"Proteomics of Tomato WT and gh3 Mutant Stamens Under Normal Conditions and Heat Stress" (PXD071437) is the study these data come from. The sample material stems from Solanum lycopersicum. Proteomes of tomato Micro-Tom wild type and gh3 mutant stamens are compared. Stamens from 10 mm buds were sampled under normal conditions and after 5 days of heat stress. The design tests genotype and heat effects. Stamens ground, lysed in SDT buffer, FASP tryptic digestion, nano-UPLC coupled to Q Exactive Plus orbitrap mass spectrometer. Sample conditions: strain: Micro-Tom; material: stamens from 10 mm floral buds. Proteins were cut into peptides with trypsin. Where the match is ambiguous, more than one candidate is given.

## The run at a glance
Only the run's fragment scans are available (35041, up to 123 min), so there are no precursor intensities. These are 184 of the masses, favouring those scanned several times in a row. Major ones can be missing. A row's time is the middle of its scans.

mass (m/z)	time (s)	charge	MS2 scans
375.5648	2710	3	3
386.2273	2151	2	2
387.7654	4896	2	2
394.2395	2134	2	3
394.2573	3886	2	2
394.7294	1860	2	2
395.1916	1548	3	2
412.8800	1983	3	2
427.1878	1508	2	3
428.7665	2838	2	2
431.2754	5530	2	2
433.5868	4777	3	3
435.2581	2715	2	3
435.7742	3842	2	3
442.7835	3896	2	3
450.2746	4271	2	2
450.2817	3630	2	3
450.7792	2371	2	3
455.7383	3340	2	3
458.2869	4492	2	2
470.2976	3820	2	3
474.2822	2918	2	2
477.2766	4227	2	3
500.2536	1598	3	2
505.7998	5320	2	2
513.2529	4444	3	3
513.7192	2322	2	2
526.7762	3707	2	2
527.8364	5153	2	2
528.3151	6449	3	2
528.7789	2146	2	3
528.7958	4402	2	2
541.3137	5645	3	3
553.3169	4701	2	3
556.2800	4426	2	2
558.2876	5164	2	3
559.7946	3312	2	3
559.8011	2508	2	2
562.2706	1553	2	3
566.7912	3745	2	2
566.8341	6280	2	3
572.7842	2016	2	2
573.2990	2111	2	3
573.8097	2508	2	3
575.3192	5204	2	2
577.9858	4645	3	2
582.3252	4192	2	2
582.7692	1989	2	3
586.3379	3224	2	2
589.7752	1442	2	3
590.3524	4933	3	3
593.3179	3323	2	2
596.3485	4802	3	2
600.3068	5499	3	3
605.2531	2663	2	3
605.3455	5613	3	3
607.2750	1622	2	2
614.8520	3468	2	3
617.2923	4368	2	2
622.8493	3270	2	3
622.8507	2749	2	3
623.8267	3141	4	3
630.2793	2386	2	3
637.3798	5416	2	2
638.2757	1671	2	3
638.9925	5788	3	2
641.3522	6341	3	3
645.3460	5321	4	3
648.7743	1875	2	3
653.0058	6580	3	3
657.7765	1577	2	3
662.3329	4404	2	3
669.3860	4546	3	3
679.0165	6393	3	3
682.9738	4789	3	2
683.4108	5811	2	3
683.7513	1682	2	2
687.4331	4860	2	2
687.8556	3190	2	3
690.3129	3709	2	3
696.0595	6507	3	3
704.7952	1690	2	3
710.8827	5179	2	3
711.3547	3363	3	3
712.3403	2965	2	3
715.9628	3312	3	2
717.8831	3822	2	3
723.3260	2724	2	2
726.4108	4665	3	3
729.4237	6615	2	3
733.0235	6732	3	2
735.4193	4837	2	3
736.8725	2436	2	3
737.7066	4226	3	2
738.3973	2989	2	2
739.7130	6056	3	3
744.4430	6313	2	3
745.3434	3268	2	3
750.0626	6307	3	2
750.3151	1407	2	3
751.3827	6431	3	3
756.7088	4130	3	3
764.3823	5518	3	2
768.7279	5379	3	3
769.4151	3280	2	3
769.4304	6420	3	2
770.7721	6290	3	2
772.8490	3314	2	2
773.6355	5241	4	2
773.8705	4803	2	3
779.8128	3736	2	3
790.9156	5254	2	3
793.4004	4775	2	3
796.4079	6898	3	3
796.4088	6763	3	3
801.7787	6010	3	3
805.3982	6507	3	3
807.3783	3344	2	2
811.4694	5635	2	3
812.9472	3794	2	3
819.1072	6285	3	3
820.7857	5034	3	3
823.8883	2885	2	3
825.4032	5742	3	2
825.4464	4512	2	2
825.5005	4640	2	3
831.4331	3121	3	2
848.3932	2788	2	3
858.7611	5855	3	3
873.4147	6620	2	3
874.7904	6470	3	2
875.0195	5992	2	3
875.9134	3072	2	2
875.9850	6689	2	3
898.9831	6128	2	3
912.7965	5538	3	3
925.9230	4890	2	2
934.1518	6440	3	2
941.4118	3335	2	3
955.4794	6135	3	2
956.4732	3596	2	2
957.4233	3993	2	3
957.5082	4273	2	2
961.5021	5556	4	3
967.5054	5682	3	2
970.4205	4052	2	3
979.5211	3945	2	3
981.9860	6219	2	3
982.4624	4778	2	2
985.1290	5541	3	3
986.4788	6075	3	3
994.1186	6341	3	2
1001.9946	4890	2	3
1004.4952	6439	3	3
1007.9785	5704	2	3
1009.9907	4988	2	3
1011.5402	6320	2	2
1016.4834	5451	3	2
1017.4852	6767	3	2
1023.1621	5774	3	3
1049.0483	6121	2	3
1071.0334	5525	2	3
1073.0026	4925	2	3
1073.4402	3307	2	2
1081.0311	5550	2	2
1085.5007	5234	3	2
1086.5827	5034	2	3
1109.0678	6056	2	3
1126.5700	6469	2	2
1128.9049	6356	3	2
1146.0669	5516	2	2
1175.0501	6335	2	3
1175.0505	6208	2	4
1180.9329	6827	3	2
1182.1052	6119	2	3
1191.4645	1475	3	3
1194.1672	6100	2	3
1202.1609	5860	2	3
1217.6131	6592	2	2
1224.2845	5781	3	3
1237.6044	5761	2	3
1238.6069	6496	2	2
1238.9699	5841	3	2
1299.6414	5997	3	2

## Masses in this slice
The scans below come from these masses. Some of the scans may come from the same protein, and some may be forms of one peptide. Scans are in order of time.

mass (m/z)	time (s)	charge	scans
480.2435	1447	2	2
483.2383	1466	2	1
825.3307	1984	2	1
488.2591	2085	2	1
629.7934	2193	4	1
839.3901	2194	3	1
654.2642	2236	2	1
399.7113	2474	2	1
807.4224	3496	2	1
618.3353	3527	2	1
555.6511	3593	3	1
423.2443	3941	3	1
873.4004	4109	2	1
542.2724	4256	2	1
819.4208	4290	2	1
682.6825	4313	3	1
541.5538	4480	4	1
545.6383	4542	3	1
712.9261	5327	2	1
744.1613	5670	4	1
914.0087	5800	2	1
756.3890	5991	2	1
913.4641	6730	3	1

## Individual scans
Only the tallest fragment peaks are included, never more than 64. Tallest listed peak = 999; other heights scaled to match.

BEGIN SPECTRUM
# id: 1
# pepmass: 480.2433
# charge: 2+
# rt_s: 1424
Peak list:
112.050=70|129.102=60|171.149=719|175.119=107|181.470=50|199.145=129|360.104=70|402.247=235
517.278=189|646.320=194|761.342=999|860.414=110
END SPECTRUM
Potential peptides:
- VVDEDVQR: 99%
From: Uncharacterized protein (LOC101268453, A0A3Q7J5K8)
Explained peaks: 761.342 y6 | 171.149 a2 | 402.247 y3 | 646.320 y5 | 517.278 y4 | 199.145 b2 | 860.414 y7 | 175.119 y1 | 360.104 internal-DED

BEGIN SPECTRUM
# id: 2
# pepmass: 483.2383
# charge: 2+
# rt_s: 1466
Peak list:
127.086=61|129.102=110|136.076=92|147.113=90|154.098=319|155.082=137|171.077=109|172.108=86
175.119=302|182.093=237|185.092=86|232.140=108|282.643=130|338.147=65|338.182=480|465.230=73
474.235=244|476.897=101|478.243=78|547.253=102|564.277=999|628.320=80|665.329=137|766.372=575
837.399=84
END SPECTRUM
Potential peptides:
- QATTPEYR: 99%
From: Serine hydroxymethyltransferase (LOC101254439, A0A3Q7FCE4)
Explained peaks: 564.277 y4 | 766.372 y6 | 338.182 y2 | 175.119 y1 | 474.235 parent-H2O++ | 182.093 b2-H2O | 665.329 y5 | 282.643 y4++ | 547.253 y4-NH3 | 136.076 Imm-Y | 172.108 a2 | 837.399 y7

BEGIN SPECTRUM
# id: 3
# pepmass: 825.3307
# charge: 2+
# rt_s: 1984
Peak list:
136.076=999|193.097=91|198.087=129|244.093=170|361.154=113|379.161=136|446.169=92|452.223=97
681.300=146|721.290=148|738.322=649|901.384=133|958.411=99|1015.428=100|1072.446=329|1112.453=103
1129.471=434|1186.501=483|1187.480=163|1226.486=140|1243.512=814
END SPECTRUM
Potential peptides:
- DEFEGDDFYDELR: 60%
- something else: 40%
From: Uncharacterized protein (LOC101261228, A0A3Q7H742), if the peptide is right
Explained peaks: 136.076 Imm-Y | 1129.471 y9 | 1072.446 y8 | 1112.453 y9-NH3

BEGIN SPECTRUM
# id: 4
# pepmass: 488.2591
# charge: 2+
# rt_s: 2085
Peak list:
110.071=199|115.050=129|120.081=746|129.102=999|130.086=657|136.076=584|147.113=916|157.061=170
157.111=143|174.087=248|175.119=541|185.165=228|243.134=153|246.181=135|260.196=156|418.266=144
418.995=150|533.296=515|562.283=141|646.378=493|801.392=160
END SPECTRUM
Potential peptides:
- NSQIDSALK: 99%
From: Pentacotripeptide-repeat region of PRORP domain-containing protein (LOC101250841, A0A3Q7EQC9)
Explained peaks: 129.102 y1-H2O | 147.113 y1 | 130.086 y1-NH3 | 533.296 y5 | 646.378 y6 | 174.087 a2 | 260.196 y2 | 418.266 y4

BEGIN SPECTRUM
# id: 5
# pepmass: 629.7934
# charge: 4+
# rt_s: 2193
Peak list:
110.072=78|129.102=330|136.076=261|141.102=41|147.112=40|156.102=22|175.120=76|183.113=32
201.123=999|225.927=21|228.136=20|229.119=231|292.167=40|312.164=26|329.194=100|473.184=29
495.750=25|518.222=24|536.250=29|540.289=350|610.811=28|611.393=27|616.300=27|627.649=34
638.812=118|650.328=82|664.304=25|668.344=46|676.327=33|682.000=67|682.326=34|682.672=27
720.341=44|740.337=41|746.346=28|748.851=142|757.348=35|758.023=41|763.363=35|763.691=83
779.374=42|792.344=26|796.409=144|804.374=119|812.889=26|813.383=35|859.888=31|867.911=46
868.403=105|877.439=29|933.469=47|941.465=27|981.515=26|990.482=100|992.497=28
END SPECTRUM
Potential peptides:
- DLEDYKQQGYGTQGHQQPNPGR: 99%
From: Uncharacterized protein (A0A3Q7FZD0)
Explained peaks: 201.123 a2 | 540.289 y5 | 136.076 Imm-Y | 229.119 b2 | 796.409 y7 | 748.851 y14++ | 804.374 y15-NH3++ | 638.812 y12++ | 868.403 y16-NH3++ | 990.482 y9 | 329.194 y3 | 763.691 y20+++ isotope | 110.072 Imm-H | 175.120 y1 | 682.000 y18+++ | 933.469 y8 | 867.911 y16-H2O++ | 668.344 y6 | 720.341 y13++ | 779.374 y7-NH3 | 740.337 y14-NH3++ | 292.167 internal-YK | 763.363 y20+++ | 813.383 y15++ isotope | 627.649 y17+++ | 473.184 b4 | 746.346 b6-H2O | 812.889 y15++ | 792.344 b14++ | 312.164 y3-NH3 | 495.750 y9++

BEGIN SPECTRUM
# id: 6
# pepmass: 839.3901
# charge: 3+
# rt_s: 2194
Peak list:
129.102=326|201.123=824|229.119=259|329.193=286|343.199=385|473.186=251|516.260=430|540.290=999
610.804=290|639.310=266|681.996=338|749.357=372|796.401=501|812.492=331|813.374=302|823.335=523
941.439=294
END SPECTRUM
Same neutral mass as scan 5, in a different charge state and at about the same time. Recurring here: scan 5's b2, b4, y3, y5 and y7.
Potential peptides:
- DLEDYKQQGYGTQGHQQPNPGR: 60%
- something else: 40%
From: Uncharacterized protein (A0A3Q7FZD0), if the peptide is right
Explained peaks: 540.290 y5 | 201.123 a2 | 796.401 y7 | 329.193 y3 | 229.119 b2 | 473.186 b4

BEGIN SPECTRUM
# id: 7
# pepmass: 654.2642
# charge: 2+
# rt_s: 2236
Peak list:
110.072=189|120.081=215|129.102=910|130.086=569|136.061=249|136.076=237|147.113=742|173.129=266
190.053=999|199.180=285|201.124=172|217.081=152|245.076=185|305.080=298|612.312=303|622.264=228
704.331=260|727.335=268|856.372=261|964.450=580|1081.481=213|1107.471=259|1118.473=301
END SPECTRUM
Potential peptides:
- [+42.0106]-M[+15.9949]DFEDHDNVK: 99%
From: DNA-binding protein S1FA2 (LOC101251808, A0A3Q7ISD5)
Explained peaks: 190.053 b1 | 129.102 y1-H2O | 147.113 y1 | 130.086 y1-NH3 | 612.312 y5 | 1118.473 y9 | 305.080 b2 | 727.335 y6 | 856.372 y7 | 622.264 parent-CH4SO++ | 120.081 Imm-F | 110.072 Imm-H | 245.076 internal-ED | 217.081 internal-ED-CO

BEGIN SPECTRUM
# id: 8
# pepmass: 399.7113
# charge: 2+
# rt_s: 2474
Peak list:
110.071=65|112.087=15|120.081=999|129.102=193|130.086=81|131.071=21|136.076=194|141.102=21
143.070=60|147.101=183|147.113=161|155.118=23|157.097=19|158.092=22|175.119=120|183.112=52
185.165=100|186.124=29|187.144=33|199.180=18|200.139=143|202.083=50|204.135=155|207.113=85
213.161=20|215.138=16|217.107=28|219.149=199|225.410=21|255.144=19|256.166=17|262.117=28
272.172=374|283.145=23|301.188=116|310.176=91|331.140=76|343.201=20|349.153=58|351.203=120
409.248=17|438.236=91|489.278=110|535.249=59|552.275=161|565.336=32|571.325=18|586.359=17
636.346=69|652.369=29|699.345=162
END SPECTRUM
Potential peptides:
- VFNSFGK: 99%
From: Glycerol-3-phosphate 2-O-acyltransferase 6 (GPAT6, A0A3Q7I0S2)
Explained peaks: 120.081 Imm-F | 219.149 a2 | 129.102 y1-H2O | 699.345 y6 | 552.275 y5 | 147.113 y1 | 204.135 y2 | 351.203 y3 | 438.236 y4 | 130.086 y1-NH3 | 331.140 internal-FNS-H2O | 535.249 y5-NH3 | 349.153 internal-FNS | 202.083 internal-NS | 186.124 y2-H2O | 262.117 internal-FN

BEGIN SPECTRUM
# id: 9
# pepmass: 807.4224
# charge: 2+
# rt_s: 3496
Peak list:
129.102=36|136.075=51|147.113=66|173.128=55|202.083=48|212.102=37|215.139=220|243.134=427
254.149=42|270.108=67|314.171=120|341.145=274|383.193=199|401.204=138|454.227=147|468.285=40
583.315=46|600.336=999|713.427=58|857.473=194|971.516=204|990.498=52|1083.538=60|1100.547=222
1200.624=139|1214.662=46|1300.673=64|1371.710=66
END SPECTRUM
Potential peptides:
- IEASIENGSIPNEIK: 99%
From: Uncharacterized protein (LOC101268453, A0A3Q7J5K8)
Explained peaks: 600.336 y5 | 243.134 b2 | 341.145 internal-PNE | 215.139 a2 | 971.516 y9 | 383.193 b4-H2O | 857.473 y8 | 454.227 internal-IPNE | 401.204 b4 | 314.171 b3 | 1371.710 y13 | 147.113 y1 | 1300.673 y12 | 1083.538 y10-NH3 | 583.315 y5-NH3 | 212.102 internal-PN | 129.102 y1-H2O

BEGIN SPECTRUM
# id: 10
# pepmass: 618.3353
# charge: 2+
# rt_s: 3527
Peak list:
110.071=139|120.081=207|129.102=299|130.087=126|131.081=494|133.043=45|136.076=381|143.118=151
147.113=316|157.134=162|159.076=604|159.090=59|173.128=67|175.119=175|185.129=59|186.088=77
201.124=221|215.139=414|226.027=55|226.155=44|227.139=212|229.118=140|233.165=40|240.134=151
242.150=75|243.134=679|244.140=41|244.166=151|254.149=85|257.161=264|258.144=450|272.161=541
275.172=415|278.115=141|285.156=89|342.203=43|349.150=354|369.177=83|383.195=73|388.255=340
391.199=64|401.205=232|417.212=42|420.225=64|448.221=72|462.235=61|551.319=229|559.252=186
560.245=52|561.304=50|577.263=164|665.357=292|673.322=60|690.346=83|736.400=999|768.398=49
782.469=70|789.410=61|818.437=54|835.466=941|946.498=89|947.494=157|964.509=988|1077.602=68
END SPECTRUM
Potential peptides:
- SAIEVANYIQK: 99%
From: Glycerol-3-phosphate 2-O-acyltransferase 6 (GPAT6, A0A3Q7I0S2)
Explained peaks: 736.400 y6 | 964.509 y8 | 835.466 y7 | 243.134 internal-IE | 159.076 b2 | 272.161 b3 | 131.081 a2 | 258.144 y2-NH3 | 275.172 y2 | 215.139 internal-IE-CO | 136.076 Imm-Y | 349.150 internal-ANY | 388.255 y3 | 147.113 y1 | 129.102 y1-H2O | 665.357 y5 | 257.161 y2-H2O | 401.205 b4 | 551.319 y4 | 201.124 internal-EV-CO | 157.134 internal-AI-CO | 244.166 a3 | 278.115 internal-NY | 229.118 internal-EV | 130.087 y1-NH3 | 285.156 internal-VAN | 946.498 y8-H2O | 254.149 b3-H2O | 186.088 internal-AN | 242.150 internal-IQ | 383.195 b4-H2O | 448.221 internal-VANY | 1077.602 y9 | 391.199 internal-NYI | 462.235 internal-ANYI | 185.129 internal-AI | 818.437 y7-NH3 | 342.203 internal-IEV

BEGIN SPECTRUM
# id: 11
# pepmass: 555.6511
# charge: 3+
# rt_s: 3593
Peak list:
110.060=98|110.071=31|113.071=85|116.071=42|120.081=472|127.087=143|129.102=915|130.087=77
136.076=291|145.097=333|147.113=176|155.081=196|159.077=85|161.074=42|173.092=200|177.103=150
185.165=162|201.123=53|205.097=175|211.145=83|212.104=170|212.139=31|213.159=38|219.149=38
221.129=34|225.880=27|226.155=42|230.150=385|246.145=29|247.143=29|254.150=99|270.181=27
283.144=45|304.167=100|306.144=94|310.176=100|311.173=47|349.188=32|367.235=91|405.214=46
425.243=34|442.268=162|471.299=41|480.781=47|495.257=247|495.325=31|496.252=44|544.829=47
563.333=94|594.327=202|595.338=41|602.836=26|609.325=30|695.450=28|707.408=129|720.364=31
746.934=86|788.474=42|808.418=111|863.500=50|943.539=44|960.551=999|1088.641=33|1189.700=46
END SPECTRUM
Potential peptides:
- ATGFVTKPGVLVGQYK: 99%
From: Glycerol-3-phosphate 2-O-acyltransferase 6 (GPAT6, A0A3Q7I0S2)
Explained peaks: 960.551 y9 | 129.102 y1-H2O | 120.081 Imm-F | 230.150 internal-TK | 145.097 a2 | 136.076 Imm-Y | 495.257 y4 | 594.327 y5 | 173.092 b2 | 155.081 b2-H2O | 147.113 y1 | 205.097 internal-GF | 212.104 b3-H2O | 185.165 internal-VL-CO | 177.103 internal-GF-CO | 707.408 y6 | 304.167 internal-GFV | 310.176 y2 | 254.150 internal-PGV | 306.144 internal-TGF | 367.235 internal-PGVL | 746.934 y14++ | 159.077 internal-TG | 130.087 y1-NH3 | 201.123 internal-VT | 863.500 y8 | 480.781 y9++ | 544.829 y10++ | 1189.700 y11 | 405.214 internal-TGFV | 226.155 internal-KP | 219.149 internal-FV-CO | 213.159 internal-VL | 1088.641 y10 | 212.139 internal-TK-H2O | 247.143 internal-FV | 270.181 internal-GVL

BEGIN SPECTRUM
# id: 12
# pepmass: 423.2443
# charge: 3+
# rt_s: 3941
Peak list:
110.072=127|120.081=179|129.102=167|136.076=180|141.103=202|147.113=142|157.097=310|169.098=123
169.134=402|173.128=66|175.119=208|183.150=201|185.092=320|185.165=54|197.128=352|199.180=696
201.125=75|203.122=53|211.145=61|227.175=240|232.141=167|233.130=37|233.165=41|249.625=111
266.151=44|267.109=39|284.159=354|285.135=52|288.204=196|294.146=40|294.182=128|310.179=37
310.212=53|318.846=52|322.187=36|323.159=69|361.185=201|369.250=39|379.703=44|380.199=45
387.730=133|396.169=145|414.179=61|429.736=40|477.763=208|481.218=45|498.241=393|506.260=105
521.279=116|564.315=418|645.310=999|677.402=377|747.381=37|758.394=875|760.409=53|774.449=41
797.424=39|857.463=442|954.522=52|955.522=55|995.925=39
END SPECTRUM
Potential peptides:
- LLSPVIFHEGR: 99%
From: Glycerol-3-phosphate 2-O-acyltransferase 6 (GPAT6, A0A3Q7I0S2)
Explained peaks: 645.310 y5 | 758.394 y6 | 199.180 a2 | 857.463 y7 | 169.134 internal-PV-CO | 498.241 y4 | 284.159 internal-SPV | 197.128 internal-PV | 185.092 internal-SP | 157.097 internal-SP-CO | 227.175 b2 | 477.763 y8++ | 175.119 y1 | 361.185 y3 | 120.081 Imm-F | 232.141 y2 | 396.169 internal-FHE-H2O | 110.072 Imm-H | 521.279 y9++ | 249.625 y4++ | 201.125 internal-LS | 323.159 y5++ | 173.128 internal-LS-CO | 414.179 internal-FHE | 955.522 y8 isotope | 310.212 internal-PVI | 318.846 y8+++ | 954.522 y8 | 285.135 internal-FH | 481.218 y4-NH3 | 266.151 internal-SPV-H2O | 379.703 y6++ | 267.109 internal-HE

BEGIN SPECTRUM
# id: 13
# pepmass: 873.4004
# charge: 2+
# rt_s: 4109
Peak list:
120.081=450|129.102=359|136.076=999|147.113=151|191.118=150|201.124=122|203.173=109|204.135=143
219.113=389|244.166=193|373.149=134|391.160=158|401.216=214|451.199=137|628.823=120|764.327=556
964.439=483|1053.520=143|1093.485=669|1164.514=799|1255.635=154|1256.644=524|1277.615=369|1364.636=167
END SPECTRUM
Potential peptides:
- FAYSLAESISC[+57.0215]GDTPK: 90%
From: Uncharacterized protein (LOC101268453, A0A3Q7J5K8)
Explained peaks: 136.076 Imm-Y | 1164.514 y11 | 1093.485 y10 | 764.327 y7 | 964.439 y9 | 120.081 Imm-F | 219.113 b2 | 1277.615 y12 | 129.102 y1-H2O | 244.166 y2 | 1364.636 y13 | 147.113 y1 | 191.118 a2 | 451.199 b4-H2O | 201.124 internal-SL

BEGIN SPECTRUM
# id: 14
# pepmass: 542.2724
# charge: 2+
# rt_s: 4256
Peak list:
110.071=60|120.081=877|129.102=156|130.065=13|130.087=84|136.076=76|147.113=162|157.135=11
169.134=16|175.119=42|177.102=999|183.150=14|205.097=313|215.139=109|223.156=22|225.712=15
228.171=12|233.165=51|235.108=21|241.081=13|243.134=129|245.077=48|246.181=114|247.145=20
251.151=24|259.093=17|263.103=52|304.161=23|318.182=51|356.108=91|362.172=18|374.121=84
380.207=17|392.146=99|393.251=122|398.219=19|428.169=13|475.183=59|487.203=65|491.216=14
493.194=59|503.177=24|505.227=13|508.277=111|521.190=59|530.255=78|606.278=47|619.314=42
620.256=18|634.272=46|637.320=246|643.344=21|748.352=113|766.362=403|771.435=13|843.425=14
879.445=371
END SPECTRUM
Potential peptides:
- GFLEEDFVK: 99%
From: Serine hydroxymethyltransferase (LOC101254439, A0A3Q7FCE4)
Explained peaks: 177.102 a2 | 120.081 Imm-F | 766.362 y6 | 879.445 y7 | 205.097 b2 | 637.320 y5 | 147.113 y1 | 129.102 y1-H2O | 243.134 internal-LE | 393.251 y3 | 246.181 y2 | 748.352 y6-H2O | 508.277 y4 | 215.139 internal-LE-CO | 392.146 internal-EDF | 356.108 internal-EED-H2O | 130.087 y1-NH3 | 374.121 internal-EED | 487.203 internal-LEED | 521.190 internal-EEDF | 263.103 internal-DF | 318.182 b3 | 245.077 internal-ED | 619.314 y5-H2O | 235.108 internal-DF-CO | 247.145 internal-FV | 362.172 internal-DFV | 259.093 internal-EE | 491.216 internal-EDFV | 241.081 internal-EE-H2O | 228.171 y2-H2O

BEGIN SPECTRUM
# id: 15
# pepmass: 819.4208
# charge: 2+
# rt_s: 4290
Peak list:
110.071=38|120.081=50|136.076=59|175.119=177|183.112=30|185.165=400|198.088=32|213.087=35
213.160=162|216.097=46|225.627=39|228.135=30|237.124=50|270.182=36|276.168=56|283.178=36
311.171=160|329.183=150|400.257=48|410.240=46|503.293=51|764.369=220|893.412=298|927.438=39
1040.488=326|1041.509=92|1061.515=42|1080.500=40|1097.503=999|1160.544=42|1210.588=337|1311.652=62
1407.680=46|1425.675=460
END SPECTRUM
Potential peptides:
- VLGGTLGFEC[+57.0215]TNLTR: 99%
From: Glycerol-3-phosphate 2-O-acyltransferase 6 (GPAT6, A0A3Q7I0S2)
Explained peaks: 1097.503 y9 | 1425.675 y13 | 185.165 a2 | 1210.588 y10 | 1040.488 y8 | 893.412 y7 | 764.369 y6 | 175.119 y1 | 213.160 b2 | 311.171 internal-TNL-H2O | 329.183 internal-TNL | 1311.652 y11 | 276.168 y2 | 503.293 y4 | 120.081 Imm-F | 1407.680 y13-H2O | 216.097 internal-TN | 410.240 b5-H2O | 270.182 b3 | 198.088 internal-TN-H2O | 228.135 internal-NL

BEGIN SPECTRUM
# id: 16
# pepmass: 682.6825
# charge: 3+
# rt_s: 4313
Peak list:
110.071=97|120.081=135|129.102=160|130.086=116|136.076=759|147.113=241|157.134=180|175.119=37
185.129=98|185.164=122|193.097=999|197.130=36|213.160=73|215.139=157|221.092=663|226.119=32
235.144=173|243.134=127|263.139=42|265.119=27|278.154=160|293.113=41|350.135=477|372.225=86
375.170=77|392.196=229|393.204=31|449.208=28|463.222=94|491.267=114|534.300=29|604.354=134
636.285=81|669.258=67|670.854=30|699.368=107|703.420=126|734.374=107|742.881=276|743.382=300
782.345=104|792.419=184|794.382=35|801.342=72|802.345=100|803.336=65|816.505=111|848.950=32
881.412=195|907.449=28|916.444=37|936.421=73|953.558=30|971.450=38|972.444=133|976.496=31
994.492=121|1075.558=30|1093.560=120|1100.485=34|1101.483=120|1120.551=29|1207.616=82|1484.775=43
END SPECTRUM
Potential peptides:
- GYELVSGGTDNHLVLVNMK: 99%
From: Serine hydroxymethyltransferase (LOC101254439, A0A3Q7FCE4)
Explained peaks: 193.097 a2 | 136.076 Imm-Y | 221.092 b2 | 350.135 b3 | 743.382 y14++ isotope | 742.881 y14++ | 147.113 y1 | 392.196 y3 | 792.419 y15++ | 278.154 y2 | 129.102 y1-H2O | 215.139 internal-EL-CO | 604.354 y5 | 243.134 internal-EL | 703.420 y6 | 185.164 internal-LV-CO | 130.086 y1-NH3 | 491.267 y4 | 816.505 y7 | 699.368 y13++ | 734.374 y14-NH3++ | 110.071 Imm-H | 463.222 b4 | 375.170 y3-NH3 | 213.160 internal-LV | 1484.775 y14 | 293.113 internal-YE | 848.950 y16++ | 670.854 y12++ | 953.558 y8 | 534.300 y9++ | 265.119 internal-YE-CO

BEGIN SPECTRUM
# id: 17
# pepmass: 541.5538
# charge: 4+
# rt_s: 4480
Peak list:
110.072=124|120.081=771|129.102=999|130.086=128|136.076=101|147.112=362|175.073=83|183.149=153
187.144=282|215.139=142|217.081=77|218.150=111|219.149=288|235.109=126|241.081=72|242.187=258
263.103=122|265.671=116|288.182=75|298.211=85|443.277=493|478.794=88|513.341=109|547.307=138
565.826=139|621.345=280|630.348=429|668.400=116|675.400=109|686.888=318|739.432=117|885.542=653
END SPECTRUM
Potential peptides:
- LKDFVSTLESSAPIKSEIAK: 99%
From: Serine hydroxymethyltransferase (LOC101254439, A0A3Q7FCE4)
Explained peaks: 129.102 y1-H2O | 120.081 Imm-F | 885.542 y8 | 443.277 y8++ | 630.348 y12++ | 147.112 y1 | 686.888 y13++ | 187.144 internal-TL-CO | 621.345 y12-H2O++ | 242.187 b2 | 215.139 internal-TL | 565.826 y11++ | 547.307 y5 | 130.086 y1-NH3 | 235.109 internal-DF-CO | 263.103 internal-DF | 668.400 internal-PIKSEI | 218.150 y2 | 675.400 y6 | 478.794 y9++ | 175.073 internal-SS | 217.081 internal-ES

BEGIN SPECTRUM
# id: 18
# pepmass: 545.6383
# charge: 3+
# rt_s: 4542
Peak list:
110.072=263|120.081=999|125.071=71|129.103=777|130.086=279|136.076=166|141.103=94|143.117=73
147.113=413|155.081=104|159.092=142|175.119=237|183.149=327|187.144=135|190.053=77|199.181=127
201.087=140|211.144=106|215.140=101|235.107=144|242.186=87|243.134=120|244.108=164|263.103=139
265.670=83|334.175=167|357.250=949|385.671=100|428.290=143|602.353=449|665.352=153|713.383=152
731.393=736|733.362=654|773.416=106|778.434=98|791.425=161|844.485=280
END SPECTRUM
Compared with scan 17, this peptide measures about 528.29 Da lighter. The peaks in common include scan 17's b2 and y1. Moved by the same mass: scan 17's y8 to 357.250 (y3 here).
Potential peptides:
- LKDFVSTLESSAPIK: 99%
From: Serine hydroxymethyltransferase (LOC101254439, A0A3Q7FCE4)
Explained peaks: 120.081 Imm-F | 357.250 y3 | 129.103 y1-H2O | 731.393 y7 | 602.353 y6 | 147.113 y1 | 183.149 internal-PI-CO | 844.485 y8 | 130.086 y1-NH3 | 334.175 internal-FVS | 791.425 b7 | 713.383 y7-H2O | 235.107 internal-DF-CO | 428.290 y4 | 263.103 internal-DF | 187.144 internal-TL-CO | 243.134 internal-LE | 773.416 b7-H2O | 211.144 internal-PI | 215.140 internal-TL | 242.186 b2

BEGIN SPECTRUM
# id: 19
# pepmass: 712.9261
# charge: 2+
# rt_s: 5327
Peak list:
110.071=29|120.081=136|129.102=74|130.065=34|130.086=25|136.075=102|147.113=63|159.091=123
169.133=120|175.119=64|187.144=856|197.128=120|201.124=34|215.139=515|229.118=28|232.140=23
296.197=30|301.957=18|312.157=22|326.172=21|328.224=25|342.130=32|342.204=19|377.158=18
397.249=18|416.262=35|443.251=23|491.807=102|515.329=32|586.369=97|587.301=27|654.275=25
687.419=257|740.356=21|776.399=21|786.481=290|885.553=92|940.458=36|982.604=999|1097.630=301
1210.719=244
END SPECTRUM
Potential peptides:
- TILDPVVTAVALGR: 99%
From: Glycerol-3-phosphate 2-O-acyltransferase 6 (GPAT6, A0A3Q7I0S2)
Explained peaks: 982.604 y10 | 187.144 a2 | 215.139 b2 | 1097.630 y11 | 786.481 y8 | 687.419 y7 | 1210.719 y12 | 197.128 b2-H2O | 491.807 y10++ | 586.369 y6 | 885.553 y9 | 175.119 y1 | 416.262 y4 | 201.124 internal-VT | 515.329 y5 | 296.197 internal-PVV | 229.118 internal-LD | 328.224 b3 | 443.251 b4 | 232.140 y2 | 312.157 internal-DPV | 326.172 internal-LDP | 342.204 internal-ILD

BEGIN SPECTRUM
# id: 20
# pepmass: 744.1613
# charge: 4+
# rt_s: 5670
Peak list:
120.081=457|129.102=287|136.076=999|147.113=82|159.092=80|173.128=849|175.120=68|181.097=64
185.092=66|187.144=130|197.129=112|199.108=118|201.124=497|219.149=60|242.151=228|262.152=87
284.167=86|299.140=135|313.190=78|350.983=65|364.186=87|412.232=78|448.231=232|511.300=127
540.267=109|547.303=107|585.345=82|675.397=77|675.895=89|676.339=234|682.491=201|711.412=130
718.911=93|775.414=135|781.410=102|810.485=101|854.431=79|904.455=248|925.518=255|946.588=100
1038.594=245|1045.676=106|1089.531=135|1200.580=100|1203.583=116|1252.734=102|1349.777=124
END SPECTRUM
Potential peptides:
- SIYYNPSKPAFLGVSPTILDVSLVQHK: 90%
From: Uncharacterized protein (LOC101268453, A0A3Q7J5K8)
Explained peaks: 136.076 Imm-Y | 173.128 a2 | 201.124 b2 | 120.081 Imm-F | 129.102 y1-H2O | 925.518 y8 | 1038.594 y9 | 711.412 y6 | 511.300 y4 | 1349.777 y12 | 199.108 internal-PT | 1252.734 y11 | 810.485 y7 | 718.911 y13++ | 675.895 y12++ isotope | 364.186 b3 | 284.167 y2 | 147.113 y1 | 585.345 internal-PAFLGV | 313.190 internal-PSK | 412.232 y3 | 675.397 y12++ | 185.092 internal-PS | 181.097 internal-PT-H2O

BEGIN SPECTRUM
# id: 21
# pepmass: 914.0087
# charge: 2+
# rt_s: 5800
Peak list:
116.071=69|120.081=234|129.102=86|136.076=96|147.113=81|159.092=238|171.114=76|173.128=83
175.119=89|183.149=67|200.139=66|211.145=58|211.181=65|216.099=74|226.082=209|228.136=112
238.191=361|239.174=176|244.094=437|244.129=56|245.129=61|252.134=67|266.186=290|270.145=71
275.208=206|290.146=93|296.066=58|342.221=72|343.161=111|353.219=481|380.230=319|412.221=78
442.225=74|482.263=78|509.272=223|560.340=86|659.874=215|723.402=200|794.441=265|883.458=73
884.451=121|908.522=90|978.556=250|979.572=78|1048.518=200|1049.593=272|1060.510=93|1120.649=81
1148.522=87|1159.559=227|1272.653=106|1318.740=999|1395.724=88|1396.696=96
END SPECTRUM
Potential peptides: no confident match

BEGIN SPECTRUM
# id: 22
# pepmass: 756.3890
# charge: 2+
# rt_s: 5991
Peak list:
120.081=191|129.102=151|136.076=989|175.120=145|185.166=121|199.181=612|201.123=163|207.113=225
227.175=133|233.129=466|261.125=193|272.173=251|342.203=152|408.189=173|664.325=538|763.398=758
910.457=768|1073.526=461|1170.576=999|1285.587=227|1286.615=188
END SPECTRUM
Potential peptides:
- LLDPYFVFMNPR: 99%
From: Glycerol-3-phosphate 2-O-acyltransferase 6 (GPAT6, A0A3Q7I0S2)
Explained peaks: 1170.576 y9 | 136.076 Imm-Y | 910.457 y7 | 763.398 y6 | 199.181 a2 | 664.325 y5 | 233.129 internal-PY-CO | 1073.526 y8 | 272.173 y2 | 261.125 internal-PY | 120.081 Imm-F | 342.203 b3 | 175.120 y1 | 227.175 b2

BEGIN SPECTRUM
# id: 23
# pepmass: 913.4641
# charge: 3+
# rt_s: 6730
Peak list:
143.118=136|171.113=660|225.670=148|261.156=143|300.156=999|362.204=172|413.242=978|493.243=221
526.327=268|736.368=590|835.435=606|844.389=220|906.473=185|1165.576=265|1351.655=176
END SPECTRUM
Potential peptides:
- GLELIPSENFTSVSVMQAVGSVMTNK: 90%
From: Serine hydroxymethyltransferase (LOC101254439, A0A3Q7FCE4)
Explained peaks: 300.156 b3 | 413.242 b4 | 171.113 b2 | 835.435 y8 | 736.368 y7 | 526.327 b5 | 1165.576 y11 | 493.243 y4 | 906.473 y9 | 362.204 y3 | 261.156 y2 | 143.118 a2

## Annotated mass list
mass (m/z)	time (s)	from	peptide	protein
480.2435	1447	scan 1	VVDEDVQR	Uncharacterized protein (A0A3Q7J5K8)
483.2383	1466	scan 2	QATTPEYR	Serine hydroxymethyltransferase (A0A3Q7FCE4)
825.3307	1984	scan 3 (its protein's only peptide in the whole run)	DEFEGDDFYDELR (uncertain)	Uncharacterized protein (A0A3Q7H742), if the peptide is right (rests on one peptide)
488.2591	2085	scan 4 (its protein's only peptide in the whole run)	NSQIDSALK	Pentacotripeptide-repeat region of PRORP domain-containing protein (A0A3Q7EQC9) (rests on one peptide)
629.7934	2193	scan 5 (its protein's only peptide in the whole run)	DLEDYKQQGYGTQGHQQPNPGR	Uncharacterized protein (A0A3Q7FZD0) (rests on one peptide)
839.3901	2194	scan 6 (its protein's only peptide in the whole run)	DLEDYKQQGYGTQGHQQPNPGR (uncertain)	Uncharacterized protein (A0A3Q7FZD0), if the peptide is right (rests on one peptide)
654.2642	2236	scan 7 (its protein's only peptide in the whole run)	[+42.0106]-M[+15.9949]DFEDHDNVK	DNA-binding protein S1FA2 (A0A3Q7ISD5) (rests on one peptide)
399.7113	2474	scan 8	VFNSFGK	GPAT6
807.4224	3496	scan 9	IEASIENGSIPNEIK	Uncharacterized protein (A0A3Q7J5K8)
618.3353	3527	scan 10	SAIEVANYIQK	GPAT6
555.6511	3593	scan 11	ATGFVTKPGVLVGQYK	GPAT6
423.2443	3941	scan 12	LLSPVIFHEGR	GPAT6
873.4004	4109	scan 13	FAYSLAESISC[+57.0215]GDTPK	Uncharacterized protein (A0A3Q7J5K8)
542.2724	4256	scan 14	GFLEEDFVK	Serine hydroxymethyltransferase (A0A3Q7FCE4)
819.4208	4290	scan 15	VLGGTLGFEC[+57.0215]TNLTR	GPAT6
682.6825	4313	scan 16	GYELVSGGTDNHLVLVNMK	Serine hydroxymethyltransferase (A0A3Q7FCE4)
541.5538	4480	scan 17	LKDFVSTLESSAPIKSEIAK	Serine hydroxymethyltransferase (A0A3Q7FCE4)
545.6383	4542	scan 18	LKDFVSTLESSAPIK	Serine hydroxymethyltransferase (A0A3Q7FCE4)
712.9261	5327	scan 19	TILDPVVTAVALGR	GPAT6
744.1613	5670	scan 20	SIYYNPSKPAFLGVSPTILDVSLVQHK	Uncharacterized protein (A0A3Q7J5K8)
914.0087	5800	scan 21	unassigned	-
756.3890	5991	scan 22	LLDPYFVFMNPR	GPAT6
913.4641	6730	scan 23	GLELIPSENFTSVSVMQAVGSVMTNK	Serine hydroxymethyltransferase (A0A3Q7FCE4)

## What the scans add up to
- Scans 1, 9, 13 and 20: 4 peptides of Uncharacterized protein (LOC101268453, A0A3Q7J5K8). These scans cover residues 209-223, 462-488, 570-585 and 627-634 of its 733 residues.
- Scans 2, 14, 16, 17, 18 and 23: 6 peptides of Serine hydroxymethyltransferase (LOC101254439, A0A3Q7FCE4). These scans cover residues 77-102, 347-354, 375-393, 441-449 and 473-492 of its 518 residues.
- Scans 8, 10, 11, 12, 15, 19 and 22: 7 peptides of Glycerol-3-phosphate 2-O-acyltransferase 6 (GPAT6, A0A3Q7I0S2). These scans cover residues 117-123, 161-176, 225-235, 310-323, 417-428 and 451-476 of its 504 residues.